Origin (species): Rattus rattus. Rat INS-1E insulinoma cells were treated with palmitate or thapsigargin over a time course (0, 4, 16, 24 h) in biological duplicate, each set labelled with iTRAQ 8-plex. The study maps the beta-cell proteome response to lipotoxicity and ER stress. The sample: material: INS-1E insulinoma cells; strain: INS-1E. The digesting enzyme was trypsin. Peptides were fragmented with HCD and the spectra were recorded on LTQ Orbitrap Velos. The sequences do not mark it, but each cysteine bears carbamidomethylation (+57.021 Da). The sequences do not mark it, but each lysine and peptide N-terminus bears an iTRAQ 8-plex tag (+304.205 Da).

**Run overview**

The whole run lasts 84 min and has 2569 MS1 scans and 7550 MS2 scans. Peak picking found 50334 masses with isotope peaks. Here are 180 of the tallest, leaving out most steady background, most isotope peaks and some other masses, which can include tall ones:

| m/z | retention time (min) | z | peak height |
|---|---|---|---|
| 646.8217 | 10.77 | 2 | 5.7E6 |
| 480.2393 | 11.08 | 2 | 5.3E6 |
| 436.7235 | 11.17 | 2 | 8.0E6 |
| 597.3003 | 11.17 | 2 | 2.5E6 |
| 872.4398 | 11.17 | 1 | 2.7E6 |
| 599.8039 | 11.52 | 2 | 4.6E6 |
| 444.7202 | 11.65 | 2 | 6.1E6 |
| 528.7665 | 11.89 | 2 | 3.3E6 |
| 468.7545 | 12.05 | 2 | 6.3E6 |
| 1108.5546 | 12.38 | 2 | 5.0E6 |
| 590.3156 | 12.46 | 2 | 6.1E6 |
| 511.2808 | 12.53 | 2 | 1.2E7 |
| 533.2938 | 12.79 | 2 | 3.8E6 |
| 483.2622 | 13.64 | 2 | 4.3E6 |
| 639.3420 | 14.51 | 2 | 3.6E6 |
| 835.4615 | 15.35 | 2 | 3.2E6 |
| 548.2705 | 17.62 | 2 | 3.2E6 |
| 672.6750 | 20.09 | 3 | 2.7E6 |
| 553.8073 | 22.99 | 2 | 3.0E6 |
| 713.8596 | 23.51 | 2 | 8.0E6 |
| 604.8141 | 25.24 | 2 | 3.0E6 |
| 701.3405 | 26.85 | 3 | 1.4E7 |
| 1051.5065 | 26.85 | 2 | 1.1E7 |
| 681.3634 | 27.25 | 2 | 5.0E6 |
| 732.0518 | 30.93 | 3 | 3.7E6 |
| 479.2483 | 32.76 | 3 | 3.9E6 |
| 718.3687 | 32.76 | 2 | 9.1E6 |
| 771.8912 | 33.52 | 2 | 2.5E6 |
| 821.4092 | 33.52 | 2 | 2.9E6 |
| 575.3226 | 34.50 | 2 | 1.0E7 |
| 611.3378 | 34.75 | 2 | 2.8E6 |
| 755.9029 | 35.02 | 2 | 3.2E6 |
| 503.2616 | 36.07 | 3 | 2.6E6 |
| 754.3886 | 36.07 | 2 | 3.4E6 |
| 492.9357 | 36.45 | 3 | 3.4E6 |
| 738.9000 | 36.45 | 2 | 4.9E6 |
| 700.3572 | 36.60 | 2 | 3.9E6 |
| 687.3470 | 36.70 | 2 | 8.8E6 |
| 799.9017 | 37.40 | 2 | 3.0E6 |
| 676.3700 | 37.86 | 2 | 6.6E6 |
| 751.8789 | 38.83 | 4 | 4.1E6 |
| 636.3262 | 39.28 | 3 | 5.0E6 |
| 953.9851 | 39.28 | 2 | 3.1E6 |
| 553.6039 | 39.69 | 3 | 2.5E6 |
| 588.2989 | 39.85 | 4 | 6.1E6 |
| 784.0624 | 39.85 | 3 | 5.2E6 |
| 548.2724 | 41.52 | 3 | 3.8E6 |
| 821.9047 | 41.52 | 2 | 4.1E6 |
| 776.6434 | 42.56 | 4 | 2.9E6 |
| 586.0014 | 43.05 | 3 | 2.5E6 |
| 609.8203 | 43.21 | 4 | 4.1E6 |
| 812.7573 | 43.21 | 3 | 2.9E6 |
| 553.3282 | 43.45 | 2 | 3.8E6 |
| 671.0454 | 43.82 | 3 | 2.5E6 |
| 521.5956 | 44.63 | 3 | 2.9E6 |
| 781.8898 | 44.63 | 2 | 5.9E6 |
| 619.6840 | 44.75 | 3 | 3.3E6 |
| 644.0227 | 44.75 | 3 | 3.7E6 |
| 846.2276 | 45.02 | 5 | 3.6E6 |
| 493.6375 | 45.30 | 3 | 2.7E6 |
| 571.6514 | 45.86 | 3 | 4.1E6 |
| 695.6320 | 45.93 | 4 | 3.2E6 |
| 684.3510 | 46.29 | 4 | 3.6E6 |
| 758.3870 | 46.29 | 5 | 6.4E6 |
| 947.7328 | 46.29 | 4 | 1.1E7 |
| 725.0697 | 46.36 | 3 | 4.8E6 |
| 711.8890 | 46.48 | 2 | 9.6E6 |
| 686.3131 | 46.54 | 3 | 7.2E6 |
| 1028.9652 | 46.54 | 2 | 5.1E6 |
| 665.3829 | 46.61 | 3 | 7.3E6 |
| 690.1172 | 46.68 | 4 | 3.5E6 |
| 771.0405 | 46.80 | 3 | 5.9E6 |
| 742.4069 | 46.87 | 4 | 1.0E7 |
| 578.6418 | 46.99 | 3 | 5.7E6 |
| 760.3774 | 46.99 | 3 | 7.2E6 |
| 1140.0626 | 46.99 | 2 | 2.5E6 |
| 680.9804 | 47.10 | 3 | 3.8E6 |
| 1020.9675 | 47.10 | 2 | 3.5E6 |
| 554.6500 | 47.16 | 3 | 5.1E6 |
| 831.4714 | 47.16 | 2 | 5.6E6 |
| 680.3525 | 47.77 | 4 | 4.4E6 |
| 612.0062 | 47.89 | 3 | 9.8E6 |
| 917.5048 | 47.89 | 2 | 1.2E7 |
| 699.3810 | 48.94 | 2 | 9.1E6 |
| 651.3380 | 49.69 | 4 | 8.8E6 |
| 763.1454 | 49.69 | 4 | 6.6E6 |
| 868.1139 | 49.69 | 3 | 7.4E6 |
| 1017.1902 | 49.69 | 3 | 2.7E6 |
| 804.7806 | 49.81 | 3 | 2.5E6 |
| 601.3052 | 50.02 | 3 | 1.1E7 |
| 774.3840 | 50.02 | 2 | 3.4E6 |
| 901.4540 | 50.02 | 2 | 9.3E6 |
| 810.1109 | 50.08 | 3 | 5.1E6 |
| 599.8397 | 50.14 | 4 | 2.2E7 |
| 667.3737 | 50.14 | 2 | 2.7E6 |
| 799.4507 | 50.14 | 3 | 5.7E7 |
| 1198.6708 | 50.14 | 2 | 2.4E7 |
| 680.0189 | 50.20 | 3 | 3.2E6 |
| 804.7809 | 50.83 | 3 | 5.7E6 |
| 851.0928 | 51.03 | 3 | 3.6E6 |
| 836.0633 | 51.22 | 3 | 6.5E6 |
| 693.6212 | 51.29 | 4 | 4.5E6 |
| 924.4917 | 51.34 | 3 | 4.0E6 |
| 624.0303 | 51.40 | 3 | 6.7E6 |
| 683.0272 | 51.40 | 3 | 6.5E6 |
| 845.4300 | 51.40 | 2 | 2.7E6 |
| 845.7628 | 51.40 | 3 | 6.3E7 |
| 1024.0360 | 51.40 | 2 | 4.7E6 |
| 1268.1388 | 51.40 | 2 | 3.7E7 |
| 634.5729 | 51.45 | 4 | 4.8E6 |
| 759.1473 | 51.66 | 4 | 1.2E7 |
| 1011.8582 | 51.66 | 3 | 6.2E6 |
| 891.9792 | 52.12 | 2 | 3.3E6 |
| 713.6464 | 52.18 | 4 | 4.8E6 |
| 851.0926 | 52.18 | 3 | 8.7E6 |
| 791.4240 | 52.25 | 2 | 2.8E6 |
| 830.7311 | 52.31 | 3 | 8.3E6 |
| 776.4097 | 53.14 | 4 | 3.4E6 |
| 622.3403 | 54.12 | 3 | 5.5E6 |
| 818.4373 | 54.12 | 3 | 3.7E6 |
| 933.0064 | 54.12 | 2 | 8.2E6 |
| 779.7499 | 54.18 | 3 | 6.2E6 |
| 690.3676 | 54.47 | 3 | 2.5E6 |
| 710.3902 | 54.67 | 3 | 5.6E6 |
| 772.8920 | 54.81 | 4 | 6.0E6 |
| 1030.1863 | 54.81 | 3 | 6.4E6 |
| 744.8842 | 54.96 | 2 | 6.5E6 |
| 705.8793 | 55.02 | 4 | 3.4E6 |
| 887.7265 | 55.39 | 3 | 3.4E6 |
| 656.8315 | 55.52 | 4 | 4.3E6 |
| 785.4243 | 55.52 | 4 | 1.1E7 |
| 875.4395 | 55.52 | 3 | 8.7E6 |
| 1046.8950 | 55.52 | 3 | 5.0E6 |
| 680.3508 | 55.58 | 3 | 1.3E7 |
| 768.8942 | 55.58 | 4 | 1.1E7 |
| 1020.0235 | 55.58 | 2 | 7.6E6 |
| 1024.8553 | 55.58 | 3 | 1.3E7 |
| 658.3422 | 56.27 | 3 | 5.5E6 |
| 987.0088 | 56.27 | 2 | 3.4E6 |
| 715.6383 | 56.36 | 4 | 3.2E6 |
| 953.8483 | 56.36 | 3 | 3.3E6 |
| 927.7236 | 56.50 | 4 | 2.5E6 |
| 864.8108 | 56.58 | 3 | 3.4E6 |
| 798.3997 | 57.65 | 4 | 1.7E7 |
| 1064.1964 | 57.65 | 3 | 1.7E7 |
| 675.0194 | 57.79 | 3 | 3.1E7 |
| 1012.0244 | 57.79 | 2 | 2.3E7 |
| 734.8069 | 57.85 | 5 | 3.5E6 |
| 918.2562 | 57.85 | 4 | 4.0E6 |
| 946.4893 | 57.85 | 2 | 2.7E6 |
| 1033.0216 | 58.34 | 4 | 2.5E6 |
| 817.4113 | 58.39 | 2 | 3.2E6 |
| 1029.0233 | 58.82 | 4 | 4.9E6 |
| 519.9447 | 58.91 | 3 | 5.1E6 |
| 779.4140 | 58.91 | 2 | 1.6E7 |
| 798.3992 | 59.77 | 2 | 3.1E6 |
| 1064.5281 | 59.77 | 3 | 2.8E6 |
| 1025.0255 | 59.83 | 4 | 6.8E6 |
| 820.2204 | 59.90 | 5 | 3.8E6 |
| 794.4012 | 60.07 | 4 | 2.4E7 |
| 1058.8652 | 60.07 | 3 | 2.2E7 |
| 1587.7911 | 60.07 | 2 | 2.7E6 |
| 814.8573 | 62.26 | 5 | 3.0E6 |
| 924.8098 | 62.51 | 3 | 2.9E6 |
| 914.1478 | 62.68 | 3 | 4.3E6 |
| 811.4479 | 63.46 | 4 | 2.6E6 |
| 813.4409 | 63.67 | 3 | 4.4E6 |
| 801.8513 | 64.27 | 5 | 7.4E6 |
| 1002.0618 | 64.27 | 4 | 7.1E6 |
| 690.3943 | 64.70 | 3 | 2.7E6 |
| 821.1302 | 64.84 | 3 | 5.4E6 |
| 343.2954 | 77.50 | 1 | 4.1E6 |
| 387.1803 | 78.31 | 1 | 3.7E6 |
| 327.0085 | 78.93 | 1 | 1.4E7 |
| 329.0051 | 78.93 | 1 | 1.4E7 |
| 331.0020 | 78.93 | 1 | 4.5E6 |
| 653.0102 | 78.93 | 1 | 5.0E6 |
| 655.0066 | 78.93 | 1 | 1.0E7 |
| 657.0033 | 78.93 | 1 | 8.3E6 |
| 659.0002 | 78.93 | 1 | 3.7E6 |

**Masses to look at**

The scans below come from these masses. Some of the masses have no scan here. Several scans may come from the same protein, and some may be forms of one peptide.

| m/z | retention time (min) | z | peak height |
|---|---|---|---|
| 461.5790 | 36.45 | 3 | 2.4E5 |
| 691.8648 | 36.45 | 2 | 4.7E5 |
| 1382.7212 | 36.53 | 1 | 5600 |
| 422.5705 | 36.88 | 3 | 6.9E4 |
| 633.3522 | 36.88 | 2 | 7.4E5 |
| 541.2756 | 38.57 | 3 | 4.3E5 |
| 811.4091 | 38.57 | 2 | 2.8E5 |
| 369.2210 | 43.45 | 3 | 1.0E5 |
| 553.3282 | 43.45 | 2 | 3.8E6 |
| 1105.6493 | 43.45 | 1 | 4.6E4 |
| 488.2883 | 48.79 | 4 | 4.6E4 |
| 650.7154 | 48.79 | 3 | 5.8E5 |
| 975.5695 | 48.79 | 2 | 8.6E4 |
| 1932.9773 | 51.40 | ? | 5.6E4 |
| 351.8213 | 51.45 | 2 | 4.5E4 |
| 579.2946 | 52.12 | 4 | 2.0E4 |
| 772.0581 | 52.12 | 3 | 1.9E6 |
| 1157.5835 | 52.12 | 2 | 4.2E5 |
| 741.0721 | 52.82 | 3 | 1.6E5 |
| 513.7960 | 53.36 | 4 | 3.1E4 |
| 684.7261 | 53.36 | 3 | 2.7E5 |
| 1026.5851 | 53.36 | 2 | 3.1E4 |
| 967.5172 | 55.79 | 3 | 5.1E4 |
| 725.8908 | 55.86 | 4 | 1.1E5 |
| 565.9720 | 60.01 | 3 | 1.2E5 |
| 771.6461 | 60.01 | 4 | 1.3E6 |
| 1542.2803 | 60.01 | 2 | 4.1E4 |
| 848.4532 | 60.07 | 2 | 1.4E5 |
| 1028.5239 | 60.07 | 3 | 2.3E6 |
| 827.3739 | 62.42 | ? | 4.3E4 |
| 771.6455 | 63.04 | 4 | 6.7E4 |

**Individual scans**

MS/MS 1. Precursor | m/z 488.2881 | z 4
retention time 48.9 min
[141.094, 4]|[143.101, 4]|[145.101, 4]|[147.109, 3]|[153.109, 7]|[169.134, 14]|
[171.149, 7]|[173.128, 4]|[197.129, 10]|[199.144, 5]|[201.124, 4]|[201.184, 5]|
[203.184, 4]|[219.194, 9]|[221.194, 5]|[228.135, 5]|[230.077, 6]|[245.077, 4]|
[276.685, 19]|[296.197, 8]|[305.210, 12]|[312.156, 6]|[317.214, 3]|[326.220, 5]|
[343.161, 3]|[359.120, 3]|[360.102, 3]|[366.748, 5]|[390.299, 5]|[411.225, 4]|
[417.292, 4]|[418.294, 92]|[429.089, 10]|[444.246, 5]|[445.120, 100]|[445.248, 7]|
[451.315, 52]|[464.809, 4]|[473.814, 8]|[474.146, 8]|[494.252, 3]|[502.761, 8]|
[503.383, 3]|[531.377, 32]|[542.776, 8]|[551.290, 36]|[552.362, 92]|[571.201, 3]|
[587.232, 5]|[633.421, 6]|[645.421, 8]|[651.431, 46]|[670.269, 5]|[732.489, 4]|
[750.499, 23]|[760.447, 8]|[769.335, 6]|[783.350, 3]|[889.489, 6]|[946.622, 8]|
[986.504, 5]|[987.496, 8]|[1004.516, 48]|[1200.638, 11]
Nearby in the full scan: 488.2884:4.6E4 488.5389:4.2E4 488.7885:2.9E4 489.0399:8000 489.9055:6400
Explained peaks:
451.315 → y1
552.362 → y2
276.685 → y2^2+
651.431 → y3
326.220 → y3^2+
750.499 → y4
946.622 → y6
473.814 → y6^2+
418.294 → b1
531.377 → b2
645.421 → b3
760.447 → b4
889.489 → b5
1004.516 → b6
1200.638 → b8
633.421 → y3-H2O
317.214 → y3-H2O^2+
732.489 → y4-H2O
366.748 → y4-H2O^2+
464.809 → y6-H2O^2+
986.504 → b6-H2O
987.496 → b6-NH3
390.299 → a1
503.383 → a2
169.134 → int. PV-CO
171.149 → int. VV-CO
173.128 → int. VT-CO
197.129 → int. PV
199.144 → int. VV
201.124 → int. VT
228.135 → int. LN
230.077 → int. ND
245.077 → int. DE
296.197 → int. PVV
312.156 → int. DPV
343.161 → int. LND
359.120 → int. NDE
360.102 → int. DED
411.225 → int. DPVV
474.146 → int. NDED
305.210 → intact tag
Likeliest peptide: LLNDEDPVVVTK (prob. 0.99)
From: Junction plakoglobin (Jup, Q6P0K8, Rattus norvegicus)

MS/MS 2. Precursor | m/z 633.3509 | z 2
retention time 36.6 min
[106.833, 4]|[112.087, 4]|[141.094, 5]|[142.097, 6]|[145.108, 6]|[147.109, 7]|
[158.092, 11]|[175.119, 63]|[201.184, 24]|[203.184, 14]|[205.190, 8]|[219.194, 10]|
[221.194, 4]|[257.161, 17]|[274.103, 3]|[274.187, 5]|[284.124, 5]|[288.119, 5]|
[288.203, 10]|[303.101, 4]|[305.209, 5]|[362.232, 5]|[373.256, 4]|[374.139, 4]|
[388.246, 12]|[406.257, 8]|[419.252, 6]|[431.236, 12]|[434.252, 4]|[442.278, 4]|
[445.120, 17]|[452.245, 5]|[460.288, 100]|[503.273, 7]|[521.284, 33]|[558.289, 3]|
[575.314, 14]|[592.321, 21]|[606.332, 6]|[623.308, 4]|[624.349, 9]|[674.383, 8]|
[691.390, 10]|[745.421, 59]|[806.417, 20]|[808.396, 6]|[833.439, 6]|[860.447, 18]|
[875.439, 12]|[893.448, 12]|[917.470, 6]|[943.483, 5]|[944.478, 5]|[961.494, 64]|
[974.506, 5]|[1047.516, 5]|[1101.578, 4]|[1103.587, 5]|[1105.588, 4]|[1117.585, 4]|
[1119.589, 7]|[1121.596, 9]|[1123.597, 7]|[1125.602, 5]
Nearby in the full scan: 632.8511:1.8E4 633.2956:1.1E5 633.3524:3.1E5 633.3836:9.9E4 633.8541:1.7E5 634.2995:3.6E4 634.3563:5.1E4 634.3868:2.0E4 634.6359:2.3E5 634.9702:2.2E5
Explained peaks:
175.119 → y1
274.187 → y2
373.256 → y3
460.288 → y4
575.314 → y5
674.383 → y6
745.421 → y7
860.447 → y8
406.257 → b1
521.284 → b2
592.321 → b3
691.390 → b4
806.417 → b5
893.448 → b6
158.092 → y1-NH3
257.161 → y2-NH3
442.278 → y4-H2O
558.289 → y5-NH3
503.273 → b2-H2O
875.439 → b6-H2O
974.506 → b7-H2O
624.349 → precursor-H2O^2+
112.087 → Imm-R-NH3
305.209 → intact tag
Likeliest peptide: TDAVDSVVR (prob. 0.99)
From: Staphylococcal nuclease domain-containing protein 1 (Snd1, Q66X93, Rattus norvegicus)

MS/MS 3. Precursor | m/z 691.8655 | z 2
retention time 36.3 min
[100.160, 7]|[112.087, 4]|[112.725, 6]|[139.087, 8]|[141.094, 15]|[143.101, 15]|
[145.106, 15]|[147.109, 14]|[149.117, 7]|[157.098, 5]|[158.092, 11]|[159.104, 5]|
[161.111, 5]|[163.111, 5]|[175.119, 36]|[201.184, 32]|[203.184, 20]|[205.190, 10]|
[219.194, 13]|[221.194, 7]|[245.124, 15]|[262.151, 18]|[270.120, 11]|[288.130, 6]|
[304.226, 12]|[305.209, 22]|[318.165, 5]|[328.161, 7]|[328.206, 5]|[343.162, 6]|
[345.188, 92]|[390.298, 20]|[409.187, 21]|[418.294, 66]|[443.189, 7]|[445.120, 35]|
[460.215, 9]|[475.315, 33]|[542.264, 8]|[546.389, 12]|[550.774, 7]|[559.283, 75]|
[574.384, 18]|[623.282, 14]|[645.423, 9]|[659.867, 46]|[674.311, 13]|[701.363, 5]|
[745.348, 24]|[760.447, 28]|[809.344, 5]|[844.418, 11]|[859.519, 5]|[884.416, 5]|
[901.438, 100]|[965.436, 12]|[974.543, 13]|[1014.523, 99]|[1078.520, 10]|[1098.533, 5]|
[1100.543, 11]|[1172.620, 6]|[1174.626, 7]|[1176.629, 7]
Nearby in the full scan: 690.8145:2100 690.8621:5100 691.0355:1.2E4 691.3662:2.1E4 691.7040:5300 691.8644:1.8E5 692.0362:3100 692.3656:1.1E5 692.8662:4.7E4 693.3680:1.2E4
Explained peaks:
175.119 → y1
262.151 → y2
409.187 → y3
623.282 → y5
809.344 → y7
965.436 → y9
418.294 → b1
475.315 → b2
574.384 → b3
645.423 → b4
760.447 → b5
859.519 → b6
974.543 → b7
158.092 → y1-NH3
245.124 → y2-NH3
345.188 → y3-CH4SO
460.215 → y4-CH4SO
559.283 → y5-CH4SO
674.311 → y6-CH4SO
745.348 → y7-CH4SO
844.418 → y8-CH4SO
901.438 → y9-CH4SO
390.298 → a1
546.389 → a3
659.867 → precursor-CH4SO^2+
343.162 → int. GVAD
112.087 → Imm-R-NH3
305.209 → intact tag
Likeliest peptide: IGVADVDM[Oxidation]SR (prob. 0.99)
From: SPRY domain-containing protein 4 (Spryd4, Q4FZT8, Rattus norvegicus)

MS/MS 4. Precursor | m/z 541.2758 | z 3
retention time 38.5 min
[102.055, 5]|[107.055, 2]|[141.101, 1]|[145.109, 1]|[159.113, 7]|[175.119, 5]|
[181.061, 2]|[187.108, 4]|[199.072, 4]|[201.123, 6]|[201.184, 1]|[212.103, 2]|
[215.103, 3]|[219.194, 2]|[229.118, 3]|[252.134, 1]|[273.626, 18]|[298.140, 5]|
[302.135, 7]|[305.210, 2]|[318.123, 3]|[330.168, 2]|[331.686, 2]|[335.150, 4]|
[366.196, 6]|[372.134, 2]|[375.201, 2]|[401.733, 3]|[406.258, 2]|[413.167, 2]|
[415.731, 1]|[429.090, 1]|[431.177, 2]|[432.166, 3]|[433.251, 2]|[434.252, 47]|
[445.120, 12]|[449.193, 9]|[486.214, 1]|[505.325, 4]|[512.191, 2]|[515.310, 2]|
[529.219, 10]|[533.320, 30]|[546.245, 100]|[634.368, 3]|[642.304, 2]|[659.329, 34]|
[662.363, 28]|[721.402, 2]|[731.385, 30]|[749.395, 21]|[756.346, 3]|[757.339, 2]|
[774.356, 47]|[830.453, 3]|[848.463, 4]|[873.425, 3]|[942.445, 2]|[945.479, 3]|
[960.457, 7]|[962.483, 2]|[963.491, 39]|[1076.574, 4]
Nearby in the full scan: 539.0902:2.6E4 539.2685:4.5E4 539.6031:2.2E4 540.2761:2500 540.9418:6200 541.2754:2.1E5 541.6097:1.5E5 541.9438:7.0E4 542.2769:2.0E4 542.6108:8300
Explained peaks:
175.119 → y1
335.150 → y2
449.193 → y3
546.245 → y4
273.626 → y4^2+
659.329 → y5
330.168 → y5^2+
774.356 → y6
873.425 → y7
960.457 → y8
434.252 → b1
533.320 → b2
662.363 → b3
749.395 → b4
848.463 → b5
963.491 → b6
1076.574 → b7
318.123 → y2-NH3
431.177 → y3-H2O
432.166 → y3-NH3
529.219 → y4-NH3
642.304 → y5-NH3
756.346 → y6-H2O
942.445 → y8-H2O
515.310 → b2-H2O
731.385 → b4-H2O
830.453 → b5-H2O
945.479 → b6-H2O
406.258 → a1
505.325 → a2
634.368 → a3
721.402 → a4
159.113 → int. SV-CO
187.108 → int. SV
201.123 → int. VE-CO
212.103 → int. PN
215.103 → int. VD
229.118 → int. VE
302.135 → int. SVD
372.134 → int. PNC
102.055 → Imm-E
305.210 → intact tag
757.339 → y6-H2O iso1
Likeliest peptide: EVESVDLPNCR (prob. 0.99)
From: Serum paraoxonase/arylesterase 2 (Pon2, Q6AXM8, Rattus norvegicus)

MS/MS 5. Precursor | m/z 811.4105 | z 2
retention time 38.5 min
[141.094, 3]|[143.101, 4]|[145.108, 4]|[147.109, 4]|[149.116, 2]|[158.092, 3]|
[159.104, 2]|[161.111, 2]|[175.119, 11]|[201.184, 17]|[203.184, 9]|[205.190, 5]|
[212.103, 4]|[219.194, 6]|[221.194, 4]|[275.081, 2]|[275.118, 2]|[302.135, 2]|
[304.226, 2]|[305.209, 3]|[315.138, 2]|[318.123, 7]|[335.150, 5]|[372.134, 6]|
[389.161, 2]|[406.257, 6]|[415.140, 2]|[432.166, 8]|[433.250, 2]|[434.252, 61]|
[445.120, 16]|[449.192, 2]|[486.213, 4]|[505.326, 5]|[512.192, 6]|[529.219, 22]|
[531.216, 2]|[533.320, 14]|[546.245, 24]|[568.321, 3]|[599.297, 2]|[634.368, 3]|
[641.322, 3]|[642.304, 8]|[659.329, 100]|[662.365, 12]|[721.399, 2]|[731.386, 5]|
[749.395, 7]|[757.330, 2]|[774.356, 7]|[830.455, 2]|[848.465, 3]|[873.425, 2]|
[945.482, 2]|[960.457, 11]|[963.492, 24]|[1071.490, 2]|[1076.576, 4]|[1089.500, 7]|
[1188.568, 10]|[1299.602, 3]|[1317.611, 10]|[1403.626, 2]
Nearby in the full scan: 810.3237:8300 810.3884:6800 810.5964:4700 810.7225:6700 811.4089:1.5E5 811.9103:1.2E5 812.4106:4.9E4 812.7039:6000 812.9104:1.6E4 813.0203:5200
Same neutral mass as scan 4, at another charge and at about the same time. Shared peaks include that scan's y1, y2, y3, y4, y5, y6, y7 and y8.
Explained peaks:
175.119 → y1
335.150 → y2
449.192 → y3
546.245 → y4
659.329 → y5
774.356 → y6
873.425 → y7
960.457 → y8
1089.500 → y9
1188.568 → y10
434.252 → b1
533.320 → b2
662.365 → b3
749.395 → b4
848.465 → b5
963.492 → b6
1076.576 → b7
158.092 → y1-NH3
318.123 → y2-NH3
432.166 → y3-NH3
529.219 → y4-NH3
642.304 → y5-NH3
757.330 → y6-NH3
1071.490 → y9-H2O
731.386 → b4-H2O
830.455 → b5-H2O
945.482 → b6-H2O
406.257 → a1
505.326 → a2
634.368 → a3
721.399 → a4
212.103 → int. PN
275.081 → int. NC
302.135 → int. SVD
372.134 → int. PNC
305.209 → intact tag
Likeliest peptide: EVESVDLPNCR (prob. 0.99)
From: Serum paraoxonase/arylesterase 2 (Pon2, Q6AXM8, Rattus norvegicus)

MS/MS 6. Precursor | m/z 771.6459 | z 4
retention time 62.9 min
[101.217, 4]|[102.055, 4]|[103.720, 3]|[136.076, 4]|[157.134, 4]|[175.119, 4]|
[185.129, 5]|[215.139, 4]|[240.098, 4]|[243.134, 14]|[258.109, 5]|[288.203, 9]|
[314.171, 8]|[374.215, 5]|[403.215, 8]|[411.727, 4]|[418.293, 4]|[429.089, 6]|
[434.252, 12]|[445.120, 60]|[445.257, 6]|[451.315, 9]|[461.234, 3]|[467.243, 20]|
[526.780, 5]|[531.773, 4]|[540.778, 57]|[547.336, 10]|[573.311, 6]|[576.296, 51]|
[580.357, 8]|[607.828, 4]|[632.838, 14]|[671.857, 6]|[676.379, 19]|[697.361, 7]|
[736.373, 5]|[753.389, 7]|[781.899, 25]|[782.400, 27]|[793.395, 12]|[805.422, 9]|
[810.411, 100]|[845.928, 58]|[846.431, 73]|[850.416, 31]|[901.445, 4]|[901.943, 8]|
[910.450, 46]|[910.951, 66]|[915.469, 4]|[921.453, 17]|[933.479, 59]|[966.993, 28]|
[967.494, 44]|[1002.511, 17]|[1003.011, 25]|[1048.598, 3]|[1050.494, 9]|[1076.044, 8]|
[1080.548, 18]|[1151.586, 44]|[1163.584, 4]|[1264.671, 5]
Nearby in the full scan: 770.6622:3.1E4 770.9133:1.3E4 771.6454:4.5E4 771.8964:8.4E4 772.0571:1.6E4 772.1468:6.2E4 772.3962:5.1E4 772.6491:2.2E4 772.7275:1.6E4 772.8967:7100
Explained peaks:
175.119 → y1
288.203 → y2
607.828 → y11^2+
671.857 → y12^2+
753.389 → y13^2+
781.899 → y14^2+
810.411 → y15^2+
845.928 → y16^2+
910.450 → y17^2+
966.993 → y18^2+
1002.511 → y19^2+
1076.044 → y20^2+
434.252 → b1
547.336 → b2
676.379 → b3
805.422 → b4
933.479 → b5
1080.548 → b6
1151.586 → b7
1264.671 → b8
901.445 → y17-H2O^2+
901.943 → y17-NH3^2+
915.469 → b5-H2O
157.134 → int. AL-CO
185.129 → int. AL
215.139 → int. LE-CO
240.098 → int. EQ-H2O
243.134 → int. LE
258.109 → int. EQ
314.171 → int. ALE
461.234 → int. FALE
102.055 → Imm-E
136.076 → Imm-Y
782.400 → y14^2+ iso1
846.431 → y16^2+ iso1
910.951 → y17^2+ iso1
967.494 → y18^2+ iso1
1003.011 → y19^2+ iso1
Likeliest peptide: ELEEQFALEAGGYQAGAARLEEELR (prob. 0.99)
From: Peripherin (Prph, P21807, Rattus norvegicus)

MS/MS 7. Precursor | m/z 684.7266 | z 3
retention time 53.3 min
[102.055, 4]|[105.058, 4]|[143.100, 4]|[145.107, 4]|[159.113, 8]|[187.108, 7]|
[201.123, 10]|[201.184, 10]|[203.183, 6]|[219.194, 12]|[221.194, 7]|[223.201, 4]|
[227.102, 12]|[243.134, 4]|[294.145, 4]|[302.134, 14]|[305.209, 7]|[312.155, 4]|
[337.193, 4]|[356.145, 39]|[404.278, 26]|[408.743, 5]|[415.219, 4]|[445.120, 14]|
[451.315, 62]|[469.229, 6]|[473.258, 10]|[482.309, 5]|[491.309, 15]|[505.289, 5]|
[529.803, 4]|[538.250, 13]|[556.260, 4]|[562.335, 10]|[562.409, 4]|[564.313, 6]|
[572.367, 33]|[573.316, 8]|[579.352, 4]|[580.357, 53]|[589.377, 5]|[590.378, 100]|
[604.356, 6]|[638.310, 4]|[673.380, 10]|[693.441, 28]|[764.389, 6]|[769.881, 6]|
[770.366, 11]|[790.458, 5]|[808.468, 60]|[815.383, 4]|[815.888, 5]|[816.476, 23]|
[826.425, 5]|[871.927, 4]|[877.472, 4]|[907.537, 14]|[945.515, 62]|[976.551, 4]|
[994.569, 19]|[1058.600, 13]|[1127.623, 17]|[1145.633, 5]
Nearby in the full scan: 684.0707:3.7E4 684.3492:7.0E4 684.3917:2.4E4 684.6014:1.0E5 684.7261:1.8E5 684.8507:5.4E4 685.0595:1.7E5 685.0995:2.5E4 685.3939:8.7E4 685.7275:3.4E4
Explained peaks:
451.315 → y1
580.357 → y2
693.441 → y3
808.468 → y4
907.537 → y5
994.569 → y6
404.278 → b1
491.309 → b2
590.378 → b3
816.476 → b5
945.515 → b6
1058.600 → b7
1145.633 → b8
790.458 → y4-H2O
976.551 → y6-H2O
572.367 → b3-H2O
1127.623 → b8-H2O
159.113 → int. SV-CO
187.108 → int. SV
201.123 → int. IS
227.102 → int. PE
243.134 → int. EI
302.134 → int. SVD
356.145 → int. PEE
415.219 → int. ISVD
469.229 → int. PEEI
556.260 → int. PEEIS
102.055 → Imm-E
305.209 → intact tag
Likeliest peptide: VSVPEEISVDLEK (prob. 0.99)
From: Rho guanine nucleotide exchange factor 12 (Arhgef12, Q5BMA6, Rattus norvegicus)

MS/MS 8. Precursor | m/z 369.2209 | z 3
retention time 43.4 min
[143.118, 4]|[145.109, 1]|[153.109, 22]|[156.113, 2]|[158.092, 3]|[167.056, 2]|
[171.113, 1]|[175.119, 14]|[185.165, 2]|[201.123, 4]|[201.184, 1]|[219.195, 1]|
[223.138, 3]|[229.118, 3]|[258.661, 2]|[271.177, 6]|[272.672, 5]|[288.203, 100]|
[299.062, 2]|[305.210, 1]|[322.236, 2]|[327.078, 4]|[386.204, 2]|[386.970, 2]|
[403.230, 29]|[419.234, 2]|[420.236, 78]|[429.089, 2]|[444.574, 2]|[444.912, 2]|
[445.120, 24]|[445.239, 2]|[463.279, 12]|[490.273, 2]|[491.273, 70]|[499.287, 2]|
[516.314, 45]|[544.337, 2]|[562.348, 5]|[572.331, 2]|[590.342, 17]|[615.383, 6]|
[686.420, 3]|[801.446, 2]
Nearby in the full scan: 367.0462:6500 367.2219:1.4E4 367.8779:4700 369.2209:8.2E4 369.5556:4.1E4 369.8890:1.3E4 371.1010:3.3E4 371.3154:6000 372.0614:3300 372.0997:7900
Explained peaks:
175.119 → y1
288.203 → y2
403.230 → y3
516.314 → y4
258.661 → y4^2+
615.383 → y5
686.420 → y6
420.236 → b1
491.273 → b2
590.342 → b3
158.092 → y1-NH3
271.177 → y2-NH3
386.204 → y3-NH3
499.287 → y4-NH3
572.331 → b3-H2O
463.279 → a2
562.348 → a3
143.118 → int. AV-CO
171.113 → int. AV
201.123 → int. LD-CO
229.118 → int. LD
305.210 → intact tag
Likeliest peptide: DAVLDLR (prob. 0.99)
From: TAP binding protein (Tapbp, A0ABK0LGP5, Rattus norvegicus)

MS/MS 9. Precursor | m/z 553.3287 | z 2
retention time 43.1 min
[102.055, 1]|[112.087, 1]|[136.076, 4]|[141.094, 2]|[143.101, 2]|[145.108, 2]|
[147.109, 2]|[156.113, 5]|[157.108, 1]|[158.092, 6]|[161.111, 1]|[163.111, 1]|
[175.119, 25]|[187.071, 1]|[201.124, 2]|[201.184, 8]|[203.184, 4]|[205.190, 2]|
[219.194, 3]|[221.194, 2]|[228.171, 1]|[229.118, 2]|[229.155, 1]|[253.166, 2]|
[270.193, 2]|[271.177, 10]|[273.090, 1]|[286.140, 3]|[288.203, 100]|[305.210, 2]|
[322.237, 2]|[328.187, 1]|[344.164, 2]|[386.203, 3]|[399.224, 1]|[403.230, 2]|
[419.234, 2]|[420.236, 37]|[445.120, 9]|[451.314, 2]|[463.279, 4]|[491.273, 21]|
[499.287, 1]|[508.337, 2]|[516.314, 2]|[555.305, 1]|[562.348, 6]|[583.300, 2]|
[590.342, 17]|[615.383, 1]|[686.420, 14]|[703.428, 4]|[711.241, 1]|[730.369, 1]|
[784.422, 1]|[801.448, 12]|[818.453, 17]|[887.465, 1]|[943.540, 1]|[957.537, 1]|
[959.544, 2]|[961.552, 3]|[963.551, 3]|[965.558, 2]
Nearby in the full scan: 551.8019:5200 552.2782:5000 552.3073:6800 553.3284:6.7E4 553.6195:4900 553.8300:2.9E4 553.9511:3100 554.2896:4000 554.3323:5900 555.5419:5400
The same neutral mass as scan 8, at another charge and at about the same time. Shared peaks include scan 8's b2, b3, y1, y2, y3, y4, y5 and y6.
Explained peaks:
175.119 → y1
288.203 → y2
403.230 → y3
516.314 → y4
615.383 → y5
686.420 → y6
420.236 → b1
491.273 → b2
590.342 → b3
703.428 → b4
818.453 → b5
157.108 → y1-H2O
158.092 → y1-NH3
270.193 → y2-H2O
271.177 → y2-NH3
386.203 → y3-NH3
499.287 → y4-NH3
463.279 → a2
562.348 → a3
201.124 → int. LD-CO
229.118 → int. LD
328.187 → int. VLD
399.224 → int. AVLD
112.087 → Imm-R-NH3
305.210 → intact tag
Likeliest peptide: DAVLDLR (prob. 0.99)
From: TAP binding protein (Tapbp, A0ABK0LGP5, Rattus norvegicus)

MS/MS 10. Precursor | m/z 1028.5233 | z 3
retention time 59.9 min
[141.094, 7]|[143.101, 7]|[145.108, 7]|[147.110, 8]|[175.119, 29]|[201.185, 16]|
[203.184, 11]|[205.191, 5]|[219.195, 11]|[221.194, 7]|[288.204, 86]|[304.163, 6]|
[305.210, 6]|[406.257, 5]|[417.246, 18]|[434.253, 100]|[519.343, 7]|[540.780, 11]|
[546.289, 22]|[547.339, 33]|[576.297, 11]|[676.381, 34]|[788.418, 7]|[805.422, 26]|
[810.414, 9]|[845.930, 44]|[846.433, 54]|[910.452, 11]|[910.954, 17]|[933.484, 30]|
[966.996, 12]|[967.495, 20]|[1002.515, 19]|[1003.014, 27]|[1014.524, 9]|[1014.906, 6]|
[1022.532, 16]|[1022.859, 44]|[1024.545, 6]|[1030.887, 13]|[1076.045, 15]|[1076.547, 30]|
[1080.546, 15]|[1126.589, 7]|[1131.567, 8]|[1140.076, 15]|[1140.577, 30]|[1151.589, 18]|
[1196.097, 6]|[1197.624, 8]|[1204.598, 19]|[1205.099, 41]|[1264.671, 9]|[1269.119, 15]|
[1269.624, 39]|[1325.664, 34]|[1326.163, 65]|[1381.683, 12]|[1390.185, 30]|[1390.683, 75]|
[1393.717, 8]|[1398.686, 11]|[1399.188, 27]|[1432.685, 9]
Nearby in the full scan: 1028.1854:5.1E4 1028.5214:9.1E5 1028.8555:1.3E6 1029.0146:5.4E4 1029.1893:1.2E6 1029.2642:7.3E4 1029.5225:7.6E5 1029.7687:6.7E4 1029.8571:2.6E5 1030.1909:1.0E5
Same neutral mass as scan 6, in a different charge state, but 3 min earlier. The peaks in common include scan 6's y1, y2, y15^2+, y16^2+, y17^2+, y18^2+, y19^2+ and y20^2+.
Explained peaks:
175.119 → y1
288.204 → y2
417.246 → y3
546.289 → y4
788.418 → y6
810.414 → y15^2+
845.930 → y16^2+
910.452 → y17^2+
966.996 → y18^2+
1002.515 → y19^2+
1076.045 → y20^2+
1140.076 → y21^2+
1204.598 → y22^2+
1269.119 → y23^2+
1325.664 → y24^2+
434.253 → b1
547.339 → b2
676.381 → b3
805.422 → b4
933.484 → b5
1080.546 → b6
1151.589 → b7
1264.671 → b8
1393.717 → b9
1398.686 → b23^2+
1126.589 → y10-NH3
1197.624 → y11-NH3
1131.567 → y21-NH3^2+
1390.185 → b23-NH3^2+
406.257 → a1
519.343 → a2
1022.859 → precursor-NH3^3+
305.210 → intact tag
846.433 → y16^2+ iso1
910.954 → y17^2+ iso1
967.495 → y18^2+ iso1
1003.014 → y19^2+ iso1
1076.547 → y20^2+ iso1
1140.577 → y21^2+ iso1
1205.099 → y22^2+ iso1
1269.624 → y23^2+ iso1
1326.163 → y24^2+ iso1
1390.683 → b23-NH3^2+ iso1
1399.188 → b23^2+ iso1
Likeliest peptide: ELEEQFALEAGGYQAGAARLEEELR (prob. 0.99)
From: Peripherin (Prph, P21807, Rattus norvegicus)

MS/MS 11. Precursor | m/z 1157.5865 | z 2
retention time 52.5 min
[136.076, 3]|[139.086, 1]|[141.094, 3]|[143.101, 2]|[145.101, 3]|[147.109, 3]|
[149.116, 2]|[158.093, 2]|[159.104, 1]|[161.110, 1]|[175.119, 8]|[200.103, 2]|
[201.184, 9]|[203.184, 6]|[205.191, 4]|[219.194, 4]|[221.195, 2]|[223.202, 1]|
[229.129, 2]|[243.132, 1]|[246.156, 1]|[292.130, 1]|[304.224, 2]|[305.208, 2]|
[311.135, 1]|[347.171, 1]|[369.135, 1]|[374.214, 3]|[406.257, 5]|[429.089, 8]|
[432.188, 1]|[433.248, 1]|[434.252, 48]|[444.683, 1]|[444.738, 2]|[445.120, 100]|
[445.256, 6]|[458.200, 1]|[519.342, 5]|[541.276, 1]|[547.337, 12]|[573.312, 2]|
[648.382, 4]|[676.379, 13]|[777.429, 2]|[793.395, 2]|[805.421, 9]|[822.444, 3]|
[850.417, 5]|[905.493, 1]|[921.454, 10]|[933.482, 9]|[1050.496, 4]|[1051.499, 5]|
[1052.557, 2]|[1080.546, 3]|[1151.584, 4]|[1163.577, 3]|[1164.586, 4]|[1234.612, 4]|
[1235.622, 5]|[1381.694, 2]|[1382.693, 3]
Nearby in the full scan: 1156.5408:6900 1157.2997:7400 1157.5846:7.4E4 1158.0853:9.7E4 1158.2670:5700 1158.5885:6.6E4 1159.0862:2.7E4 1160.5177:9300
Relative to scan 10, the neutral mass is about 769.39 Da lighter. Shared peaks include scan 10's b1, b2, b3, b4, b5, b6, b7 and y1.
Explained peaks:
175.119 → y1
246.156 → y2
374.214 → y4
445.256 → y5
573.312 → y6
793.395 → y8
850.417 → y9
921.454 → y10
1050.496 → y11
1163.577 → y12
1234.612 → y13
1381.694 → y14
434.252 → b1
547.337 → b2
676.379 → b3
805.421 → b4
933.482 → b5
1080.546 → b6
1151.584 → b7
158.093 → y1-NH3
229.129 → y2-NH3
406.257 → a1
519.342 → a2
648.382 → a3
777.429 → a4
905.493 → a5
1052.557 → a6
200.103 → int. QA
243.132 → int. LE
292.130 → int. YQ
347.171 → int. QFA
136.076 → Imm-Y
305.208 → intact tag
1051.499 → y11 iso1
1164.586 → y12 iso1
1235.622 → y13 iso1
1382.693 → y14 iso1
Likeliest peptide: ELEEQFALEAGGYQAGAAR (prob. 0.99)
From: Peripherin (Prph, P21807, Rattus norvegicus)

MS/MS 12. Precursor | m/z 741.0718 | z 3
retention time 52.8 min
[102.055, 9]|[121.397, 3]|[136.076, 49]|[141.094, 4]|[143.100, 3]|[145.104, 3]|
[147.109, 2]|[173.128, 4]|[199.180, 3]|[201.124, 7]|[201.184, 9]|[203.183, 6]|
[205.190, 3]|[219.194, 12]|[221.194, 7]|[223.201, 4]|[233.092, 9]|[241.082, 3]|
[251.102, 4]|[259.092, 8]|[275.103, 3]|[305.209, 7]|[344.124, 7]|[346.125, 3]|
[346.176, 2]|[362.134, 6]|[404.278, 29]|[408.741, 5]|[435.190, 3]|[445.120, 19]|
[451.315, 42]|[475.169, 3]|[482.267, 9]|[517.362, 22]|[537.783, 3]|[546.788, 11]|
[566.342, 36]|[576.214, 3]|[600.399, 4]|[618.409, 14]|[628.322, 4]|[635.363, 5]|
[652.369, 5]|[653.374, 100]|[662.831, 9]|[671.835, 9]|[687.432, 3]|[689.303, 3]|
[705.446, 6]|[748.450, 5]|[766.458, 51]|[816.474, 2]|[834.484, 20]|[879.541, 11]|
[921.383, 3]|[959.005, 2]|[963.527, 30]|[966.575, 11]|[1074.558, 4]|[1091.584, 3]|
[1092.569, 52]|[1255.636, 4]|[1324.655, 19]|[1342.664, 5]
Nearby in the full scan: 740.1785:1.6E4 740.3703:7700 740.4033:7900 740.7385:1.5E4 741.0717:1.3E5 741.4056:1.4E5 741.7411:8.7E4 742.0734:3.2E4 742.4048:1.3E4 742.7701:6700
Explained peaks:
451.315 → y1
566.342 → y2
653.374 → y3
766.458 → y4
879.541 → y5
966.575 → y6
404.278 → b1
517.362 → b2
618.409 → b3
705.446 → b4
834.484 → b5
963.527 → b6
1092.569 → b7
1255.636 → b8
1342.664 → b9
635.363 → y3-H2O
748.450 → y4-H2O
600.399 → b3-H2O
687.432 → b4-H2O
816.474 → b5-H2O
1074.558 → b7-H2O
1324.655 → b9-H2O
173.128 → int. SL-CO
201.124 → int. SL
233.092 → int. YS-H2O
241.082 → int. EE-H2O
251.102 → int. YS
259.092 → int. EE
346.125 → int. SEE
475.169 → int. SEEE
102.055 → Imm-E
136.076 → Imm-Y
305.209 → intact tag
Likeliest peptide: VLTSEEEYSLLSDK (prob. 0.99)
From: Protein Niban 1 (Niban1, Q9ESN0, Rattus norvegicus)

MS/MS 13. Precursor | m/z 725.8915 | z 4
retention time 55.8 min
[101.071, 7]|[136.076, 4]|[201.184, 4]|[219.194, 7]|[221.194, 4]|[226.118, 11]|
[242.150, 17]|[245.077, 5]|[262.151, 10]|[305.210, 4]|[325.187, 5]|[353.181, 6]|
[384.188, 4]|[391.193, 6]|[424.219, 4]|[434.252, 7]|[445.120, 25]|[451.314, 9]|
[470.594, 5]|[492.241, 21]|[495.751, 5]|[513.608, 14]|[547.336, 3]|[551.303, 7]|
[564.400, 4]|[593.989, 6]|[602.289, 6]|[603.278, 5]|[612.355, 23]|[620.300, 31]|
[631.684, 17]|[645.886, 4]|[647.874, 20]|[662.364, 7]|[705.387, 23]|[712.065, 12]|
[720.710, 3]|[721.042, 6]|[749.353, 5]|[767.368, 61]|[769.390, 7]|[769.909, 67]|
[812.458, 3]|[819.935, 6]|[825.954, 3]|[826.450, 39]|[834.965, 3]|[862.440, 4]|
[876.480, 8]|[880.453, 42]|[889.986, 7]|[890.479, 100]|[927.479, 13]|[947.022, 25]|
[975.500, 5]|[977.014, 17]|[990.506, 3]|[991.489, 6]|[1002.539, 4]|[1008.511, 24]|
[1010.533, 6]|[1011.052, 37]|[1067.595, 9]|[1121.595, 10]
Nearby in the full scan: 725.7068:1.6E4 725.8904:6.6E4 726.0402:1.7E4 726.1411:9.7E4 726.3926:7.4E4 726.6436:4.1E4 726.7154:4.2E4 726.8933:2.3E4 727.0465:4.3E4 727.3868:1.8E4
Explained peaks:
262.151 → y2
391.193 → y3
492.241 → y4
620.300 → y5
767.368 → y6
384.188 → y6^2+
880.453 → y7
1008.511 → y8
1121.595 → y9
434.252 → b1
547.336 → b2
662.364 → b3
612.355 → b5^2+
647.874 → b6^2+
705.387 → b7^2+
769.909 → b8^2+
826.450 → b9^2+
890.479 → b10^2+
947.022 → b11^2+
1011.052 → b12^2+
1067.595 → b13^2+
602.289 → y5-H2O
603.278 → y5-NH3
749.353 → y6-H2O
862.440 → y7-H2O
990.506 → y8-H2O
991.489 → y8-NH3
495.751 → y8-H2O^2+
1002.539 → b12-NH3^2+
242.150 → int. LQ
245.077 → int. DE
101.071 → Imm-Q
305.210 → intact tag
Likeliest peptide: ELDEKADELQLQLFQTESR (prob. 0.99)
From: Caspase recruitment domain-containing protein 9 (Card9, Q9EPY0, Rattus norvegicus)

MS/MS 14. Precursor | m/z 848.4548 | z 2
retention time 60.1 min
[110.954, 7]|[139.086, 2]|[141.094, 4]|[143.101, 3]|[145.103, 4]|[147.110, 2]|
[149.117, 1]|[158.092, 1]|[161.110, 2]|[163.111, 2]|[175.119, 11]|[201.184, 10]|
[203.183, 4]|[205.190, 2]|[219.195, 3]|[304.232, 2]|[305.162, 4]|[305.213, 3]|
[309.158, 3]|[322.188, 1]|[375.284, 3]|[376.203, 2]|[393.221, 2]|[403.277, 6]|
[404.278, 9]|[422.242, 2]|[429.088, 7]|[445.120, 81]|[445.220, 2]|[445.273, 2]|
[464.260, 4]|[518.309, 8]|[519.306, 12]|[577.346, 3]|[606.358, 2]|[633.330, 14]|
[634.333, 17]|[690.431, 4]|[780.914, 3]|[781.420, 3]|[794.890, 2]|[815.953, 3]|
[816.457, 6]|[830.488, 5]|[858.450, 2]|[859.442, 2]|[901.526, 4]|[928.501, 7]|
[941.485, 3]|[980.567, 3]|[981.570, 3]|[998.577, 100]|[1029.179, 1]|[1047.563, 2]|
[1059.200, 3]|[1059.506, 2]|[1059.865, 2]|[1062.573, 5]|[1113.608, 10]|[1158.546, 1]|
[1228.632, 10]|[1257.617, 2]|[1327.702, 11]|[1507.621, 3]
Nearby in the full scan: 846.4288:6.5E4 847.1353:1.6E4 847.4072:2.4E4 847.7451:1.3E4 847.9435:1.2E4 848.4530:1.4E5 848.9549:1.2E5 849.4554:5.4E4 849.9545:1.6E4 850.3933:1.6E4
Explained peaks:
175.119 → y1
322.188 → y2
393.221 → y3
464.260 → y4
577.346 → y5
690.431 → y6
1062.573 → y10
404.278 → b1
519.306 → b2
634.333 → b3
859.442 → b6
158.092 → y1-NH3
305.162 → y2-NH3
376.203 → y3-NH3
830.488 → y8-CH4SO
901.526 → y9-CH4SO
998.577 → y10-CH4SO
1113.608 → y11-CH4SO
1228.632 → y12-CH4SO
816.457 → precursor-CH4SO^2+
305.213 → intact tag
Likeliest peptide: VDDPAGM[Oxidation]LLAAFR (prob. 0.99)
From: TAP binding protein (Tapbp, A0ABK0LGP5, Rattus norvegicus)

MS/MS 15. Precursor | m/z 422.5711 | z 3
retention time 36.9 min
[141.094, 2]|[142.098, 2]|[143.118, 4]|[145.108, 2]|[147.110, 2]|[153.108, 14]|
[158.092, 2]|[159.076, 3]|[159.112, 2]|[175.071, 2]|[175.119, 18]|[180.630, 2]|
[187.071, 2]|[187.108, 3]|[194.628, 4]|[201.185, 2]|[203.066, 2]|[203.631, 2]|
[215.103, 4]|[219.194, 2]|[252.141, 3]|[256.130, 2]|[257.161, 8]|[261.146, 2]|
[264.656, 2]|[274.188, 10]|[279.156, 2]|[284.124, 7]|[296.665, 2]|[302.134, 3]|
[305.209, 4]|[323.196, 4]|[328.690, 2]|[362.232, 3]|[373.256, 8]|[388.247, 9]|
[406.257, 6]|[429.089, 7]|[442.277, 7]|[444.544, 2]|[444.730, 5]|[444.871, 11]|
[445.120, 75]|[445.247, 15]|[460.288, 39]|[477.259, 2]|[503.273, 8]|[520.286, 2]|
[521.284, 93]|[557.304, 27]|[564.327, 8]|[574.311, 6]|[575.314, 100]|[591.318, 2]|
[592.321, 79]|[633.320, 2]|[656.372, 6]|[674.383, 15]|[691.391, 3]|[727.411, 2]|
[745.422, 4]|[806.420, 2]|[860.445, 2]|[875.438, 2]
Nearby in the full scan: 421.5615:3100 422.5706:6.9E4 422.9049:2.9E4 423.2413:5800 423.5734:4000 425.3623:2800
The same neutral mass as scan 2, in a different charge state and at about the same time. Shared peaks include scan 2's y1, y2, y3, y4, y5, y6, y7 and y8.
Explained peaks:
175.119 → y1
274.188 → y2
373.256 → y3
460.288 → y4
575.314 → y5
674.383 → y6
745.422 → y7
860.445 → y8
406.257 → b1
521.284 → b2
592.321 → b3
691.391 → b4
806.420 → b5
158.092 → y1-NH3
257.161 → y2-NH3
442.277 → y4-H2O
557.304 → y5-H2O
279.156 → y5-H2O^2+
656.372 → y6-H2O
328.690 → y6-H2O^2+
727.411 → y7-H2O
503.273 → b2-H2O
574.311 → b3-H2O
875.438 → b6-H2O
564.327 → a3
159.076 → int. DA-CO
159.112 → int. SV-CO
175.071 → int. DS-CO
187.071 → int. DA
187.108 → int. SV
203.066 → int. DS
215.103 → int. VD
284.124 → int. VDS-H2O
302.134 → int. VDS
305.209 → intact tag
Likeliest peptide: TDAVDSVVR (prob. 0.99)
From: Staphylococcal nuclease domain-containing protein 1 (Snd1, Q66X93, Rattus norvegicus)

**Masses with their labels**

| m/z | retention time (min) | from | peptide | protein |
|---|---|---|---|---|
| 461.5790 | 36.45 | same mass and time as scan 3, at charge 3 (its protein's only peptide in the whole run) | IGVADVDM[Oxidation]SR | Spryd4 (rests on one peptide) |
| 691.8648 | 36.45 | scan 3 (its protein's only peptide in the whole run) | IGVADVDM[Oxidation]SR | Spryd4 (rests on one peptide) |
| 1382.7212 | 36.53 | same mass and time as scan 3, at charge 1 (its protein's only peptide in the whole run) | IGVADVDM[Oxidation]SR | Spryd4 (rests on one peptide) |
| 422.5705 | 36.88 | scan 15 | TDAVDSVVR | Snd1 |
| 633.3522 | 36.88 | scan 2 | TDAVDSVVR | Snd1 |
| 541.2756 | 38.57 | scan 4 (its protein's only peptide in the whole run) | EVESVDLPNCR | Pon2 (rests on one peptide) |
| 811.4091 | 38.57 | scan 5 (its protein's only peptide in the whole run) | EVESVDLPNCR | Pon2 (rests on one peptide) |
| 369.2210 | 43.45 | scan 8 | DAVLDLR | Tapbp |
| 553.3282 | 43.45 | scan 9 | DAVLDLR | Tapbp |
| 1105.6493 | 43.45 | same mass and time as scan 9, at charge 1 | DAVLDLR | Tapbp |
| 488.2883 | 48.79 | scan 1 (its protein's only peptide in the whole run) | LLNDEDPVVVTK | Jup (rests on one peptide) |
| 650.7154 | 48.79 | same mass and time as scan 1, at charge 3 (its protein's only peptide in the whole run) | LLNDEDPVVVTK | Jup (rests on one peptide) |
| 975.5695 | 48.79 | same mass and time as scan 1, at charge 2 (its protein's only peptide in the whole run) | LLNDEDPVVVTK | Jup (rests on one peptide) |
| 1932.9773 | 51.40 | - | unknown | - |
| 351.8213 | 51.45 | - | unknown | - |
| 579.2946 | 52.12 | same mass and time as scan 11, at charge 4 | ELEEQFALEAGGYQAGAAR | Prph |
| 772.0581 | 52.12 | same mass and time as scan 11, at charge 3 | ELEEQFALEAGGYQAGAAR | Prph |
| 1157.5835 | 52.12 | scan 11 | ELEEQFALEAGGYQAGAAR | Prph |
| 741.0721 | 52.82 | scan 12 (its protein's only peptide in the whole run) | VLTSEEEYSLLSDK | Niban1 (rests on one peptide) |
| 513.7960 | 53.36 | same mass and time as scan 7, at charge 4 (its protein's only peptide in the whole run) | VSVPEEISVDLEK | Arhgef12 (rests on one peptide) |
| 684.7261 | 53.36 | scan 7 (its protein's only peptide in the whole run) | VSVPEEISVDLEK | Arhgef12 (rests on one peptide) |
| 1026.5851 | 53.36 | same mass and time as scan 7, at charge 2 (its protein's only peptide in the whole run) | VSVPEEISVDLEK | Arhgef12 (rests on one peptide) |
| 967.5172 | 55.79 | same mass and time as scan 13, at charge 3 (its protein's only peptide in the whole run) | ELDEKADELQLQLFQTESR | Card9 (rests on one peptide) |
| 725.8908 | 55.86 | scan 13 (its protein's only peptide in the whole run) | ELDEKADELQLQLFQTESR | Card9 (rests on one peptide) |
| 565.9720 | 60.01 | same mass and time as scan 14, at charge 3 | VDDPAGM[Oxidation]LLAAFR | Tapbp |
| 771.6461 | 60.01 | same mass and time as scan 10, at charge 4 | ELEEQFALEAGGYQAGAARLEEELR | Prph |
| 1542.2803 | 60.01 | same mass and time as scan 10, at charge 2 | ELEEQFALEAGGYQAGAARLEEELR | Prph |
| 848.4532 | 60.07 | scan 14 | VDDPAGM[Oxidation]LLAAFR | Tapbp |
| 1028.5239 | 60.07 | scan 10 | ELEEQFALEAGGYQAGAARLEEELR | Prph |
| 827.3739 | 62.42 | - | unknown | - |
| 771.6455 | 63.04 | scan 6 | ELEEQFALEAGGYQAGAARLEEELR | Prph |

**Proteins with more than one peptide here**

- Scans 6, 10 and 11: 2 peptides of Peripherin (Prph, P21807, Rattus norvegicus). These scans cover residues 339-363 of its 468 residues.
- Scans 8, 9 and 14: 2 peptides of TAP binding protein (Tapbp, A0ABK0LGP5, Rattus norvegicus). These scans cover residues 120-132 and 227-233 of its 515 residues.